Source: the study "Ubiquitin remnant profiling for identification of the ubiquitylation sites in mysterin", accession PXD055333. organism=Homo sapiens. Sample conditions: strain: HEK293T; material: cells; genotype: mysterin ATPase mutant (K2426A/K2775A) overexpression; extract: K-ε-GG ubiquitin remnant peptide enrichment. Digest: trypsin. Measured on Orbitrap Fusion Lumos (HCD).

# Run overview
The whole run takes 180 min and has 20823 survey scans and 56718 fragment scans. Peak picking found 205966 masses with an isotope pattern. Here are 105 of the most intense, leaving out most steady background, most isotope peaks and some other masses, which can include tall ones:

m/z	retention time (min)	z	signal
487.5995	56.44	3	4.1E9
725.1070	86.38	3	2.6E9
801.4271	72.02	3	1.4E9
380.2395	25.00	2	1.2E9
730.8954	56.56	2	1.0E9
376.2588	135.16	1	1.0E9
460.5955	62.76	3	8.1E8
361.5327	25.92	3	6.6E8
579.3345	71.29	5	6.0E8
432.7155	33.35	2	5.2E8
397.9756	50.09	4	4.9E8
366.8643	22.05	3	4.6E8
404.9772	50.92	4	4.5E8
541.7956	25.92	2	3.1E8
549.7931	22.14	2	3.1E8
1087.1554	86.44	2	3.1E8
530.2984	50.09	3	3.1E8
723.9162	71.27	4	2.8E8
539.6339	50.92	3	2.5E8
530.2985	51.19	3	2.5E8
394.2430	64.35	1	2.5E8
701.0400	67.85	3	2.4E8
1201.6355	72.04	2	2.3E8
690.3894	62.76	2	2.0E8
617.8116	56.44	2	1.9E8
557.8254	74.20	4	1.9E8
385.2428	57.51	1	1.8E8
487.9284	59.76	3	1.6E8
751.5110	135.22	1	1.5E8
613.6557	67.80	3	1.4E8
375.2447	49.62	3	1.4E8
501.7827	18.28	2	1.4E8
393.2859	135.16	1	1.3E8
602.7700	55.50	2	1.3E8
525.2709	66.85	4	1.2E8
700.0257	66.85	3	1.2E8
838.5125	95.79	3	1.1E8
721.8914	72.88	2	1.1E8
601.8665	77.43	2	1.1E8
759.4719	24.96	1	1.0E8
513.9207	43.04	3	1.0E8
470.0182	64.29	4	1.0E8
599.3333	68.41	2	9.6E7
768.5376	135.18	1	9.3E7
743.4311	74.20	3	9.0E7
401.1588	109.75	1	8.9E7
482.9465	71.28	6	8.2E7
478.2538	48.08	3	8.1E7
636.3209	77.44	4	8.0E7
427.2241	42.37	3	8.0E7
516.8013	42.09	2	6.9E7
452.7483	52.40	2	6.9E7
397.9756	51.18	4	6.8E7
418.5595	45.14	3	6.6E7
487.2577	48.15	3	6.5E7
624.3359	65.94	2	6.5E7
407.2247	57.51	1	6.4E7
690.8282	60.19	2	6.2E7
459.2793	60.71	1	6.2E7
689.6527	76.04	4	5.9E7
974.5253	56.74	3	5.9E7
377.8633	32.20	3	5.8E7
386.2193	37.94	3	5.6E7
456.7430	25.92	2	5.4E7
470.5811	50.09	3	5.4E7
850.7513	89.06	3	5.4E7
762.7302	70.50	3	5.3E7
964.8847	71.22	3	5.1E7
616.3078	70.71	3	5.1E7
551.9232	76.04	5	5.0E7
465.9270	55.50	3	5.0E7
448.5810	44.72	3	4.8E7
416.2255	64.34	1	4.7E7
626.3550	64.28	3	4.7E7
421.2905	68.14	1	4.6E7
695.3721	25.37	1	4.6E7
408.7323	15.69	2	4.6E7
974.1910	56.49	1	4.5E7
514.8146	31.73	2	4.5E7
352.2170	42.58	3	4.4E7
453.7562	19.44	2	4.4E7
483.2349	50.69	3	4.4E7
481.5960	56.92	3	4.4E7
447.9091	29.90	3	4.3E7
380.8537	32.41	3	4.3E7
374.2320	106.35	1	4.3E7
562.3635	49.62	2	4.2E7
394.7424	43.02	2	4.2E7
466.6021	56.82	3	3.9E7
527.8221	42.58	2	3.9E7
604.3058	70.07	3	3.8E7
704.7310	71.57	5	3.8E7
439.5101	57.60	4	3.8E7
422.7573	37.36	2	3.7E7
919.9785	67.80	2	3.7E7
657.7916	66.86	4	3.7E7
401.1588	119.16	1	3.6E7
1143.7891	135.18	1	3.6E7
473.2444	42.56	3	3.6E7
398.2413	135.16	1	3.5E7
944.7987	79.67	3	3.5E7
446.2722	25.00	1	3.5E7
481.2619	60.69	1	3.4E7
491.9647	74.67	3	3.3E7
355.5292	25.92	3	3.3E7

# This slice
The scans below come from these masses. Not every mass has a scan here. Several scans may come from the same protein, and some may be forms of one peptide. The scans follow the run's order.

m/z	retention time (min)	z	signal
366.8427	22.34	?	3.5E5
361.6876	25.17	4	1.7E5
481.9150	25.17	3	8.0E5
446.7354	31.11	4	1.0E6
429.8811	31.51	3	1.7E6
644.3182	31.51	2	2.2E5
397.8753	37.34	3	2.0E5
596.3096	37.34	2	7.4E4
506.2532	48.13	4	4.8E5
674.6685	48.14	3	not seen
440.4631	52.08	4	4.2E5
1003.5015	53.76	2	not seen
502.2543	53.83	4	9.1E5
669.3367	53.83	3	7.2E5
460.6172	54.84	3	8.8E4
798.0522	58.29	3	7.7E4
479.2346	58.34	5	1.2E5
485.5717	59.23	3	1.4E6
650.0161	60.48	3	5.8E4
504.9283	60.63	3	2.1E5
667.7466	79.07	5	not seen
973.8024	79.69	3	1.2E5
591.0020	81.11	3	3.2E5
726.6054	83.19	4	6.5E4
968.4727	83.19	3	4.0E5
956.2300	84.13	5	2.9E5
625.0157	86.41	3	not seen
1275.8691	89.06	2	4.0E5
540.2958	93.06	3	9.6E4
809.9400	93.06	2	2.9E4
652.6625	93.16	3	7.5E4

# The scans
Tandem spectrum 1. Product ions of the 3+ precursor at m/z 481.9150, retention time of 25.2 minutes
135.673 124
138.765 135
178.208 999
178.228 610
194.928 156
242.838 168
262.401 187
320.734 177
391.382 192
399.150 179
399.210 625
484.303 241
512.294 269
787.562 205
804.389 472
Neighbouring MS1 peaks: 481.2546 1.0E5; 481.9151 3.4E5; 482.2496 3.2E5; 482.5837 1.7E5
Fragment annotation:
  804.389 y5
  399.210 b3
  512.294 b4
  484.303 a4
Leading candidate: RQNLQEEK[GG]ER
Reliability: good
Source protein: FAS-associated factor 2 (FAF2, Q96CS3)

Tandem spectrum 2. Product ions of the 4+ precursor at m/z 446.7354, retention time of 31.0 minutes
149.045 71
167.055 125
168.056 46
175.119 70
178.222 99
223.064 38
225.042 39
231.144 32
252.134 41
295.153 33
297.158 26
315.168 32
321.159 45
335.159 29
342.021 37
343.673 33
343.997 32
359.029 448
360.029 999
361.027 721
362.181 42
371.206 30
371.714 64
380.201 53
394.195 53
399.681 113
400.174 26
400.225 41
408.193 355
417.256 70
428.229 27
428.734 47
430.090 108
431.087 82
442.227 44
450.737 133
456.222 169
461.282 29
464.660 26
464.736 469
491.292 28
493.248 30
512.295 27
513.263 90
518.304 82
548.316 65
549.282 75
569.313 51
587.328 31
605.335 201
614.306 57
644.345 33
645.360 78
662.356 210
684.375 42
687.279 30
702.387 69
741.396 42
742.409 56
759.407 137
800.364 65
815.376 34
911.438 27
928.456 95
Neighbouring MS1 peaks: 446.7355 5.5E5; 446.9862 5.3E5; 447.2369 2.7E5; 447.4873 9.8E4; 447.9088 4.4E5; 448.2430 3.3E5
Fragment annotation:
  175.119 y1
  417.256 y2
  518.304 y3
  605.335 y4
  662.356 y5
  759.407 y6
  428.734 y7++
  315.168 b3
  549.282 b5
  343.673 b6++
  815.376 b7
  408.193 b7++
  928.456 b8
  464.736 b8++
  513.263 b9++
  400.225 y2-NH3
  587.328 y4-H2O
  644.345 y5-H2O
  741.396 y6-H2O
  371.206 y6-H2O++
  297.158 b3-H2O
  335.159 b6-NH3++
  399.681 b7-NH3++
  911.438 b8-NH3
  456.222 b8-NH3++
  442.227 p-H2O++++
  252.134 int. PPG
  614.306 int. PHHEL
Leading candidate: KGEPHHELPPGSTK[GG]R
Reliability: firm
Source protein: Cellular tumor antigen p53 (TP53, P04637)

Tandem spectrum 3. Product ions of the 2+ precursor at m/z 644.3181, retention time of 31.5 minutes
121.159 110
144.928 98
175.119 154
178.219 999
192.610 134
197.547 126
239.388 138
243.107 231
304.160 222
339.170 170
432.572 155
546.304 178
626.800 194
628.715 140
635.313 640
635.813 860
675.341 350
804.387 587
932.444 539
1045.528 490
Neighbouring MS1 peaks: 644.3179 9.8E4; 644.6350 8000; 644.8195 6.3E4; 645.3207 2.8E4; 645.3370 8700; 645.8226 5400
Fragment annotation:
  175.119 y1
  304.160 y2
  546.304 y3
  675.341 y4
  804.387 y5
  932.444 y6
  1045.528 y7
  243.107 b2
  339.170 b3-NH3
  635.313 p-H2O++
  635.813 p-NH3++
Leading candidate: QNLQEEK[GG]ER
Reliability: firm
Source protein: FAS-associated factor 2 (FAF2, Q96CS3)

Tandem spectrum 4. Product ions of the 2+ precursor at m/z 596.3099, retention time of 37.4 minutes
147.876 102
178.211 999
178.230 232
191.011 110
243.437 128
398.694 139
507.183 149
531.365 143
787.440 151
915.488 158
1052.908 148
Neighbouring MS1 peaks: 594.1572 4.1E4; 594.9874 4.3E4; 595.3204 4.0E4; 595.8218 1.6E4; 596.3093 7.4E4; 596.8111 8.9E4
Fragment annotation:
  787.440 y5
  915.488 y6
Leading candidate: FEQLK[GG]QER
Reliability: good
Source protein: Polyadenylate-binding protein 4 (PABPC4, Q13310)

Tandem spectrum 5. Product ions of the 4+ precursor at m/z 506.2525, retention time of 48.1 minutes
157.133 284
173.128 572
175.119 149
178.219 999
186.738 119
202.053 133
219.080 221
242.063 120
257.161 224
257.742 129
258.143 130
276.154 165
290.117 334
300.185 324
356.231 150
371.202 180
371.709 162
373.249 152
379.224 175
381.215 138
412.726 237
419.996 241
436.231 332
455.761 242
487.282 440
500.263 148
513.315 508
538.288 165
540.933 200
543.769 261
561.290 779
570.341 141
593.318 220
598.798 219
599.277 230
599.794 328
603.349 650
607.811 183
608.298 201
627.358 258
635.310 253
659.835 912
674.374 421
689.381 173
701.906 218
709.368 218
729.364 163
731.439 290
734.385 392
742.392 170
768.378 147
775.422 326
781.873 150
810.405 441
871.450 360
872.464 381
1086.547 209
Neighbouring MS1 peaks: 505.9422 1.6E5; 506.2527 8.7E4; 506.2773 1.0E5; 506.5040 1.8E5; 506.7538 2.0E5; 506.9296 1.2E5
Fragment annotation:
  175.119 y1
  373.249 y3
  603.349 y5
  734.385 y6
  871.450 y7
  436.231 y7++
  500.263 y8++
  1086.547 y9
  543.769 y9++
  607.811 y10++
  810.405 y12++
  219.080 b2
  290.117 b3
  257.161 y2-NH3
  356.231 y3-NH3
  598.798 y10-H2O++
  599.277 y10-NH3++
  872.464 b7-CH4SO
Leading candidate: AM[Oxidation]AIYK[GG]QSQHMTEVVR
Reliability: firm
Source protein: Cellular tumor antigen p53 (TP53, P04637)

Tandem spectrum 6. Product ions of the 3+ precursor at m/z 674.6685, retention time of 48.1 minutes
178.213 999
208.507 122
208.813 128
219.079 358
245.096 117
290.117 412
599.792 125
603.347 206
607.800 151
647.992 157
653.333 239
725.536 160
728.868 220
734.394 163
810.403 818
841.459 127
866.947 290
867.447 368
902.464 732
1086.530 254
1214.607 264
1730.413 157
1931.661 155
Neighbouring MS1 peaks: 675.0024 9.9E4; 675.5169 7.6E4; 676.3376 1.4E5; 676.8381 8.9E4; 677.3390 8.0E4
Same neutral mass as scan 5, at another charge and at about the same time. Recurring here: that scan's b2, b3, y5, y6, y9, y10++ and y12++.
Fragment annotation:
  603.347 y5
  734.394 y6
  1086.530 y9
  1214.607 y10
  607.800 y10++
  728.868 y11++
  810.403 y12++
  866.947 y13++
  902.464 y14++
  219.079 b2
  290.117 b3
  653.333 p-CH4SO+++
  867.447 y13++ isotope
Leading candidate: AM[Oxidation]AIYK[GG]QSQHMTEVVR
Reliability: firm
Source protein: Cellular tumor antigen p53 (TP53, P04637)

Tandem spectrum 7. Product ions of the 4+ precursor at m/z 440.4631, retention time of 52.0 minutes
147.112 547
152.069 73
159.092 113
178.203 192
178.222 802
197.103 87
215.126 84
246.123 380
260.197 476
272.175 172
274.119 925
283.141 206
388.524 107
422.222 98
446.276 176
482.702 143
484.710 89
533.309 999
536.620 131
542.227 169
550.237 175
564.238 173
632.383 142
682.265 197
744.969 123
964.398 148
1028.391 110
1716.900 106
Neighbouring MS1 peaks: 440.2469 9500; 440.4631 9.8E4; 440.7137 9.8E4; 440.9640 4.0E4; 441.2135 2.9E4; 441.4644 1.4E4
Fragment annotation: none made
Leading candidate: unassigned

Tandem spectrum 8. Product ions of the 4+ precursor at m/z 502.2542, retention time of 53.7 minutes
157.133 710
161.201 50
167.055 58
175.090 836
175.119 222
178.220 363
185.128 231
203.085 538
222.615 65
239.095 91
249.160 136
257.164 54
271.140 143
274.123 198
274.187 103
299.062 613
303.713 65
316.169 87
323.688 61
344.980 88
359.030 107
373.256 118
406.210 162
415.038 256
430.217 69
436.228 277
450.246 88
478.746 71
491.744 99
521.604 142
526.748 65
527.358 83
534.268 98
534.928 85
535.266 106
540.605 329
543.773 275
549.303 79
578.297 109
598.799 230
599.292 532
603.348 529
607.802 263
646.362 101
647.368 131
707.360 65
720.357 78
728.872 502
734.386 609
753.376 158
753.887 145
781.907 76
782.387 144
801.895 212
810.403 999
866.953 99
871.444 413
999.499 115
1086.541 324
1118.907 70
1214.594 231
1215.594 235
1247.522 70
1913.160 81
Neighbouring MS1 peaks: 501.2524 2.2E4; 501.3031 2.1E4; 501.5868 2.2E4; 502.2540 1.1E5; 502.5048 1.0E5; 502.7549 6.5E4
Compared with scan 5, this peptide measures about 15.99 Da lighter. Recurring here: scan 5's y5, y6, y7, y7++, y9, y9++, y10++ and y12++. Shifted by that mass: that scan's b2 to 203.085, b3 to 274.123.
Fragment annotation:
  175.119 y1
  274.187 y2
  373.256 y3
  603.348 y5
  734.386 y6
  871.444 y7
  436.228 y7++
  999.499 y8
  1086.541 y9
  543.773 y9++
  1214.594 y10
  607.802 y10++
  728.872 y11++
  810.403 y12++
  540.605 y12+++
  866.953 y13++
  578.297 y13+++
  203.085 b2
  274.123 b3
  257.164 y2-NH3
  491.744 y8-NH3++
  535.266 y9-NH3++
  598.799 y10-H2O++
  599.292 y10-NH3++
  720.357 y11-NH3++
  801.895 y12-NH3++
  175.090 a2
  157.133 int. AI-CO
  185.128 int. AI
  316.169 int. MAI
  406.210 int. YK[GG]
  534.268 int. YK[GG]Q
  1215.594 y10 isotope
Leading candidate: AMAIYK[GG]QSQHMTEVVR
Reliability: firm
Source protein: Cellular tumor antigen p53 (TP53, P04637)

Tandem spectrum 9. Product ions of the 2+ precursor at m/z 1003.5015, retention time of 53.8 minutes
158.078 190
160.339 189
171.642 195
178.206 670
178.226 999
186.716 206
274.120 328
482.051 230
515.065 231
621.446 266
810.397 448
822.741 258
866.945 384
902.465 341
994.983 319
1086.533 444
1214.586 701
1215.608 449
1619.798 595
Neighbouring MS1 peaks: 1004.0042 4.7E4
Same neutral mass as scan 8, at another charge and at about the same time. The peaks in common include that scan's b3, y9, y10, y12++ and y13++.
Fragment annotation:
  1086.533 y9
  1214.586 y10
  1619.798 y12
  810.397 y12++
  866.945 y13++
  902.465 y14++
  274.120 b3
  994.983 p-NH3++
Leading candidate: AMAIYK[GG]QSQHMTEVVR
Reliability: good
Source protein: Cellular tumor antigen p53 (TP53, P04637)

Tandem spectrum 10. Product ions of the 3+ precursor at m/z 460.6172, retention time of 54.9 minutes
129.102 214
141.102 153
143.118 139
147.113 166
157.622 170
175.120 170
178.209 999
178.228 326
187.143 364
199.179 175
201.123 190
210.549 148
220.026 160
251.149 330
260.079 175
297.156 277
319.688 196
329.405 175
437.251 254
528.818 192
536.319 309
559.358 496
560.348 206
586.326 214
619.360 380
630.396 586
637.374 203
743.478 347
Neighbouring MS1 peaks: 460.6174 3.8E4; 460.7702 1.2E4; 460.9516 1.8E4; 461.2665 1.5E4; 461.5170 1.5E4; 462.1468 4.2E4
Fragment annotation:
  147.113 y1
  559.358 y4
  630.396 y5
  743.478 y6
  251.149 b2
  437.251 b4
  536.319 b5
  637.374 b6
  129.102 y1-H2O
  619.360 b6-H2O
Leading candidate: HLSVVTLAAK[GG]VK
Reliability: good
Next best: HLSVVTLAAKVK[GG] - speculative
Localization is not certain.
Source protein: COP9 signalosome complex subunit 7a (COPS7A, Q9UBW8)

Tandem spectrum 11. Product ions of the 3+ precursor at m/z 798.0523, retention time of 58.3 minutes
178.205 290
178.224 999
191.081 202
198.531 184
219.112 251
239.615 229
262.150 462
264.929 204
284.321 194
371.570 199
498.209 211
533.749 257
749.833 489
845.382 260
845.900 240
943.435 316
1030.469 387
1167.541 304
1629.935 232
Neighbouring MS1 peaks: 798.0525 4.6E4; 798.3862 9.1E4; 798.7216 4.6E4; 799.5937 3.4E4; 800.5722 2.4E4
Fragment annotation:
  262.150 y2
  943.435 y8
  1030.469 y9
  845.382 y16++
  219.112 b2
Leading candidate: AFELK[GG]GHSAAVHSFAFSNDSR
Reliability: good
Source protein: Transducin beta-like protein 2 (TBL2, Q9Y4P3)

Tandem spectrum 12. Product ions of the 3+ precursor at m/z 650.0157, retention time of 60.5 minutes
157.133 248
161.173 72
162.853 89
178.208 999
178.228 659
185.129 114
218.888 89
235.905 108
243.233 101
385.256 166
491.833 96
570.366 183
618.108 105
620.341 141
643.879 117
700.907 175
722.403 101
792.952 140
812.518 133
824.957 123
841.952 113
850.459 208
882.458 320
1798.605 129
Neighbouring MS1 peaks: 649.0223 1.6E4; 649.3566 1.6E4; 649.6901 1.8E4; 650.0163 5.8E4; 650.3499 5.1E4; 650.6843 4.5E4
Fragment annotation:
  385.256 y3
  570.366 y5
  812.518 y6
  643.879 y10++
  700.907 y11++
  824.957 y13++
  882.458 y14++
  185.129 b2
  792.952 y13-CH4SO++
  850.459 y14-CH4SO++
  157.133 a2
Leading candidate: ALDTM[Oxidation]NFDVIK[GG]GKPIR
Reliability: good
Source protein: Polyadenylate-binding protein 4 (PABPC4, Q13310)

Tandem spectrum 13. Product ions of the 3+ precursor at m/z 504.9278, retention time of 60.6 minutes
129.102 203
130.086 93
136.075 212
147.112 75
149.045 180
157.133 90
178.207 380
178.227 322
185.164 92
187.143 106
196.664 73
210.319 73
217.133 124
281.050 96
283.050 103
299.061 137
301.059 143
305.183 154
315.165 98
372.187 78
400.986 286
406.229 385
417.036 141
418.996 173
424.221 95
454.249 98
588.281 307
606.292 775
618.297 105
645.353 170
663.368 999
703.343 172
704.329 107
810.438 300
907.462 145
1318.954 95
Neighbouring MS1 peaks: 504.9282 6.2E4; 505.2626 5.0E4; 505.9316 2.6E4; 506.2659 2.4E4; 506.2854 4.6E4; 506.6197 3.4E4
Fragment annotation:
  147.112 y1
  305.183 y3
  406.229 y4
  663.368 y7
  810.438 y8
  454.249 y9++
  372.187 b2
  606.292 b4
  703.343 b5
  129.102 y1-H2O
  130.086 y1-NH3
  645.353 y7-H2O
  588.281 b4-H2O
Leading candidate: K[GG]EFSPFGSITSAK
Reliability: firm
Source protein: Polyadenylate-binding protein 4 (PABPC4, Q13310)

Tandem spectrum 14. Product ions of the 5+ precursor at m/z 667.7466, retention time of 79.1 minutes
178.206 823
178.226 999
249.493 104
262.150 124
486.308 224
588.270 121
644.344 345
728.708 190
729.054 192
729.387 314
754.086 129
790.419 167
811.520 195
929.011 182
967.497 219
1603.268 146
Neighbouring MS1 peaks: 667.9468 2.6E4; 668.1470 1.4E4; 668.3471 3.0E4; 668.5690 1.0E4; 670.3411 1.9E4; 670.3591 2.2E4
Fragment annotation:
  262.150 y2
  588.270 y5
  929.011 y15++
  728.708 y18+++
  644.344 b5
  967.497 b8
  486.308 int. FKLP
Leading candidate: KLEC[Carbamidomethyl]LPPEPSPDDPESVK[GG]IIFKLPNDSR
Reliability: tentative
Next best: KLEC[Carbamidomethyl]LPPEPSPDDPESVKIIFK[GG]LPNDSR - speculative
Localization is not certain.
Source protein: FAS-associated factor 2 (FAF2, Q96CS3), if the peptide is right

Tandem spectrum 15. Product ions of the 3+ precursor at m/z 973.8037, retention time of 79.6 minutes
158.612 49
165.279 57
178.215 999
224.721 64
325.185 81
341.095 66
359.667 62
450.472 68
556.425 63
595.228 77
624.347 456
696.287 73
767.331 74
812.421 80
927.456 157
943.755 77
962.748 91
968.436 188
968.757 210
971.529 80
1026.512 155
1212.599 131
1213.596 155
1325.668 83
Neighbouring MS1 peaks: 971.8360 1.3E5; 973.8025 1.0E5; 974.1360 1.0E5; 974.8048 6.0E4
Fragment annotation:
  624.347 y6
  812.421 y8
  927.456 y9
  1026.512 y10
  1212.599 y11
  1325.668 y12
  696.287 b5
  767.331 b6
  325.185 int. PVQ
  1213.596 y11 isotope
Leading candidate: M[Oxidation]FC[Carbamidomethyl]QLAK[GG]TC[Carbamidomethyl]PVQLWVDSTPPPGTR
Reliability: good
Source protein: Cellular tumor antigen p53 (TP53, P04637)

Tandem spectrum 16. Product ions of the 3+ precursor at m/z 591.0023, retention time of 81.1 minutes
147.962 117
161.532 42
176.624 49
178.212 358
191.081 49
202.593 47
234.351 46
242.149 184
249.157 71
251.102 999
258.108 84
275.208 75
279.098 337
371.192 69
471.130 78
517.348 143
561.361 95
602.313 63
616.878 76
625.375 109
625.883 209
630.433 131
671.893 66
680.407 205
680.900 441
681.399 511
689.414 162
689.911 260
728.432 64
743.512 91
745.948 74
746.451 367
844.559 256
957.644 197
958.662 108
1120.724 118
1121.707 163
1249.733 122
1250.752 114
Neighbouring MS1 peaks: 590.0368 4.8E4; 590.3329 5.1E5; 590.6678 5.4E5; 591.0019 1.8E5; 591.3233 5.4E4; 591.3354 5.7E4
Fragment annotation: none made
Leading candidate: no reliable match

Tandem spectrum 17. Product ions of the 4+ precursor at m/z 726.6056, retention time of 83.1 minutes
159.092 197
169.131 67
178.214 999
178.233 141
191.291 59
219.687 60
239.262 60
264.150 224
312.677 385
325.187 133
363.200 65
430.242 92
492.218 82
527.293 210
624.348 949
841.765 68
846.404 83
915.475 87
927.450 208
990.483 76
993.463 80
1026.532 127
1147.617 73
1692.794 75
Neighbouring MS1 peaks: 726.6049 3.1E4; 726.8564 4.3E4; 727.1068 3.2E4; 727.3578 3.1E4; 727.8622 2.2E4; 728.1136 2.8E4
Against scan 15, the neutral mass is about 16.00 Da lighter. Recurring here: that scan's y6, y9 and y10.
Fragment annotation:
  430.242 y4
  527.293 y5
  264.150 y5++
  624.348 y6
  312.677 y6++
  363.200 y7++
  927.450 y9
  1026.532 y10
  993.463 b7
  846.404 b13++
  325.187 int. PVQ
  159.092 imm. W
Leading candidate: MFC[Carbamidomethyl]QLAK[GG]TC[Carbamidomethyl]PVQLWVDSTPPPGTR
Reliability: good
Source protein: Cellular tumor antigen p53 (TP53, P04637)

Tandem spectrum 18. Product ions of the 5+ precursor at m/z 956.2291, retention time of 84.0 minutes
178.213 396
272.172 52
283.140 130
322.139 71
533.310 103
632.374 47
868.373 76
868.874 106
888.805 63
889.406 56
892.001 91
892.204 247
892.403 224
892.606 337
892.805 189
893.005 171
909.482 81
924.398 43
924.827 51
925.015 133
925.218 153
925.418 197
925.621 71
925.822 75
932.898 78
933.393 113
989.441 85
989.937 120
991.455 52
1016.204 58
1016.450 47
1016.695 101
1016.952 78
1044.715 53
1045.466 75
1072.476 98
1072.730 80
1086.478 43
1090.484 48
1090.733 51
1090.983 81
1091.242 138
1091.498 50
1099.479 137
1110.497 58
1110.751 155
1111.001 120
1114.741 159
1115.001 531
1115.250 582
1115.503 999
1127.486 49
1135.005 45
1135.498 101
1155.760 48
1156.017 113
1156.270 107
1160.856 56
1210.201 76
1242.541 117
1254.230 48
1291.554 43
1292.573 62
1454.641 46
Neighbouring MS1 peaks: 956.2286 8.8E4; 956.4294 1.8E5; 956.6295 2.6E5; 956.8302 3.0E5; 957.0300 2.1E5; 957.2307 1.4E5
Fragment annotation: none made
Leading candidate: no reliable match

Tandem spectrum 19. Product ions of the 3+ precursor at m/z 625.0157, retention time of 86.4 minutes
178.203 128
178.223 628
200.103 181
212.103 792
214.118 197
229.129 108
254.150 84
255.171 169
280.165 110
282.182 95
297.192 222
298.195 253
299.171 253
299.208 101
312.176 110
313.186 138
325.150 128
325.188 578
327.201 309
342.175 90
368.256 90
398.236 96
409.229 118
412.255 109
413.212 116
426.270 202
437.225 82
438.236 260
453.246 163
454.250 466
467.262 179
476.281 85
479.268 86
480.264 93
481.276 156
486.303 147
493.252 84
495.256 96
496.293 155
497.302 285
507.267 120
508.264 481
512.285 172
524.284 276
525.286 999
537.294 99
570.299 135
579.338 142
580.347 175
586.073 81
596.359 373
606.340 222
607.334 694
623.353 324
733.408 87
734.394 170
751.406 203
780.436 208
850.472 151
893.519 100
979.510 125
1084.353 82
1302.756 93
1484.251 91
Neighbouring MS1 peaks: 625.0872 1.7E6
Fragment annotation:
  476.281 y3
  623.353 y4
  312.176 y4++
  751.406 y5
  850.472 y6
  979.510 y7
  1302.756 y10
  570.299 b5
  780.436 b7
  893.519 b8
  733.408 y5-H2O
  734.394 y5-NH3
Leading candidate: MPEVIPILEVQFSK[GG]K selected as M+1
Reliability: fair
Next best: MPEVIPILEVQFSKK[GG] selected as M+1 - speculative
Localization is not certain.
Source protein: Synaptosomal-associated protein 47 (SNAP47, Q5SQN1)

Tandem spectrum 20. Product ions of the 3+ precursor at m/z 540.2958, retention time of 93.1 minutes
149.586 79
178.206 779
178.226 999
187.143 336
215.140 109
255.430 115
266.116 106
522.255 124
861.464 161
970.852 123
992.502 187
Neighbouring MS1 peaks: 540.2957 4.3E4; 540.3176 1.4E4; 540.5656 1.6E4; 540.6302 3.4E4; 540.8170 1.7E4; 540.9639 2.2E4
Fragment annotation:
  861.464 y6
  992.502 y7
  215.140 b2
  187.143 a2
Leading candidate: TLADIIMEK[GG]LTEK
Reliability: good
Source protein: Bystin (BYSL, Q13895)

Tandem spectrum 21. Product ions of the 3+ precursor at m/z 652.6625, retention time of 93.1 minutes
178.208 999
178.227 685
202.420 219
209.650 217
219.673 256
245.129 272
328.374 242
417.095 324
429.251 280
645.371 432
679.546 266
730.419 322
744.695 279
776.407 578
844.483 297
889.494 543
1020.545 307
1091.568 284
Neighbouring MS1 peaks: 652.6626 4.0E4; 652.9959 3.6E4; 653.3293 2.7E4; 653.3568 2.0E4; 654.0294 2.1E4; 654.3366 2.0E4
Fragment annotation:
  645.371 y4
  776.407 y5
  889.494 y6
  1020.545 y7
  1091.568 y8
  429.251 int. PFLA
Leading candidate: ENTYPFLAMIMLK[GG]DR
Reliability: good
Source protein: FAS-associated factor 2 (FAF2, Q96CS3)

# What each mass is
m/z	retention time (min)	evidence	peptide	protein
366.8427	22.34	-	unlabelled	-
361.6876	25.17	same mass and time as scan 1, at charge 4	RQNLQEEK[GG]ER	FAF2
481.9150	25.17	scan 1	RQNLQEEK[GG]ER	FAF2
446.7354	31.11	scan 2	KGEPHHELPPGSTK[GG]R	TP53
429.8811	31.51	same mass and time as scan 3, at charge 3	QNLQEEK[GG]ER	FAF2
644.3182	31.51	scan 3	QNLQEEK[GG]ER	FAF2
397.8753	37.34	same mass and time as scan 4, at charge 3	FEQLK[GG]QER	PABPC4
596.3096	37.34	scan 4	FEQLK[GG]QER	PABPC4
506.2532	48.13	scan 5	AM[Oxidation]AIYK[GG]QSQHMTEVVR	TP53
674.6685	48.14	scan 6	AM[Oxidation]AIYK[GG]QSQHMTEVVR	TP53
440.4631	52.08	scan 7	unlabelled	-
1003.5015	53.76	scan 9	AMAIYK[GG]QSQHMTEVVR	TP53
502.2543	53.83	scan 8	AMAIYK[GG]QSQHMTEVVR	TP53
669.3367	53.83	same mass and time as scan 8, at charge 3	AMAIYK[GG]QSQHMTEVVR	TP53
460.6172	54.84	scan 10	HLSVVTLAAK[GG]VK (site uncertain)	COPS7A
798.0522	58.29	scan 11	AFELK[GG]GHSAAVHSFAFSNDSR	TBL2
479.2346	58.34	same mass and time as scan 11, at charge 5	AFELK[GG]GHSAAVHSFAFSNDSR	TBL2
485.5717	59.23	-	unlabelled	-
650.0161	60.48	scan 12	ALDTM[Oxidation]NFDVIK[GG]GKPIR	PABPC4
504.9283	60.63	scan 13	K[GG]EFSPFGSITSAK	PABPC4
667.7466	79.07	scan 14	KLEC[Carbamidomethyl]LPPEPSPDDPESVK[GG]IIFKLPNDSR (only a guess)	FAF2, if the peptide is right
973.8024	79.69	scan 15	M[Oxidation]FC[Carbamidomethyl]QLAK[GG]TC[Carbamidomethyl]PVQLWVDSTPPPGTR	TP53
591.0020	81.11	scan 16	unlabelled	-
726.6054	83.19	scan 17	MFC[Carbamidomethyl]QLAK[GG]TC[Carbamidomethyl]PVQLWVDSTPPPGTR	TP53
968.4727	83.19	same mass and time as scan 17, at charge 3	MFC[Carbamidomethyl]QLAK[GG]TC[Carbamidomethyl]PVQLWVDSTPPPGTR	TP53
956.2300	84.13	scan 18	unlabelled	-
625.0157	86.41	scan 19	MPEVIPILEVQFSK[GG]K selected as M+1 (site uncertain)	SNAP47
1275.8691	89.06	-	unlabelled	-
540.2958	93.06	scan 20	TLADIIMEK[GG]LTEK	BYSL
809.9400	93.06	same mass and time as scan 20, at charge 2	TLADIIMEK[GG]LTEK	BYSL
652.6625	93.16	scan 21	ENTYPFLAMIMLK[GG]DR	FAF2

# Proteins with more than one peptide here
- Scans 1, 3 and 21: 3 peptides of FAS-associated factor 2 (FAF2, Q96CS3). These scans cover residues 227-241 and 336-345 of its 445 residues. Scan 14 may belong here too.
- Scans 2, 5, 6, 8, 9, 15 and 17: 3 peptides of Cellular tumor antigen p53 (TP53, P04637). These scans cover residues 133-156, 159-174 and 292-306 of its 393 residues.
- Scans 4, 12 and 13: 3 peptides of Polyadenylate-binding protein 4 (PABPC4, Q13310). These scans cover residues 68-83, 280-287 and 312-324 of its 644 residues.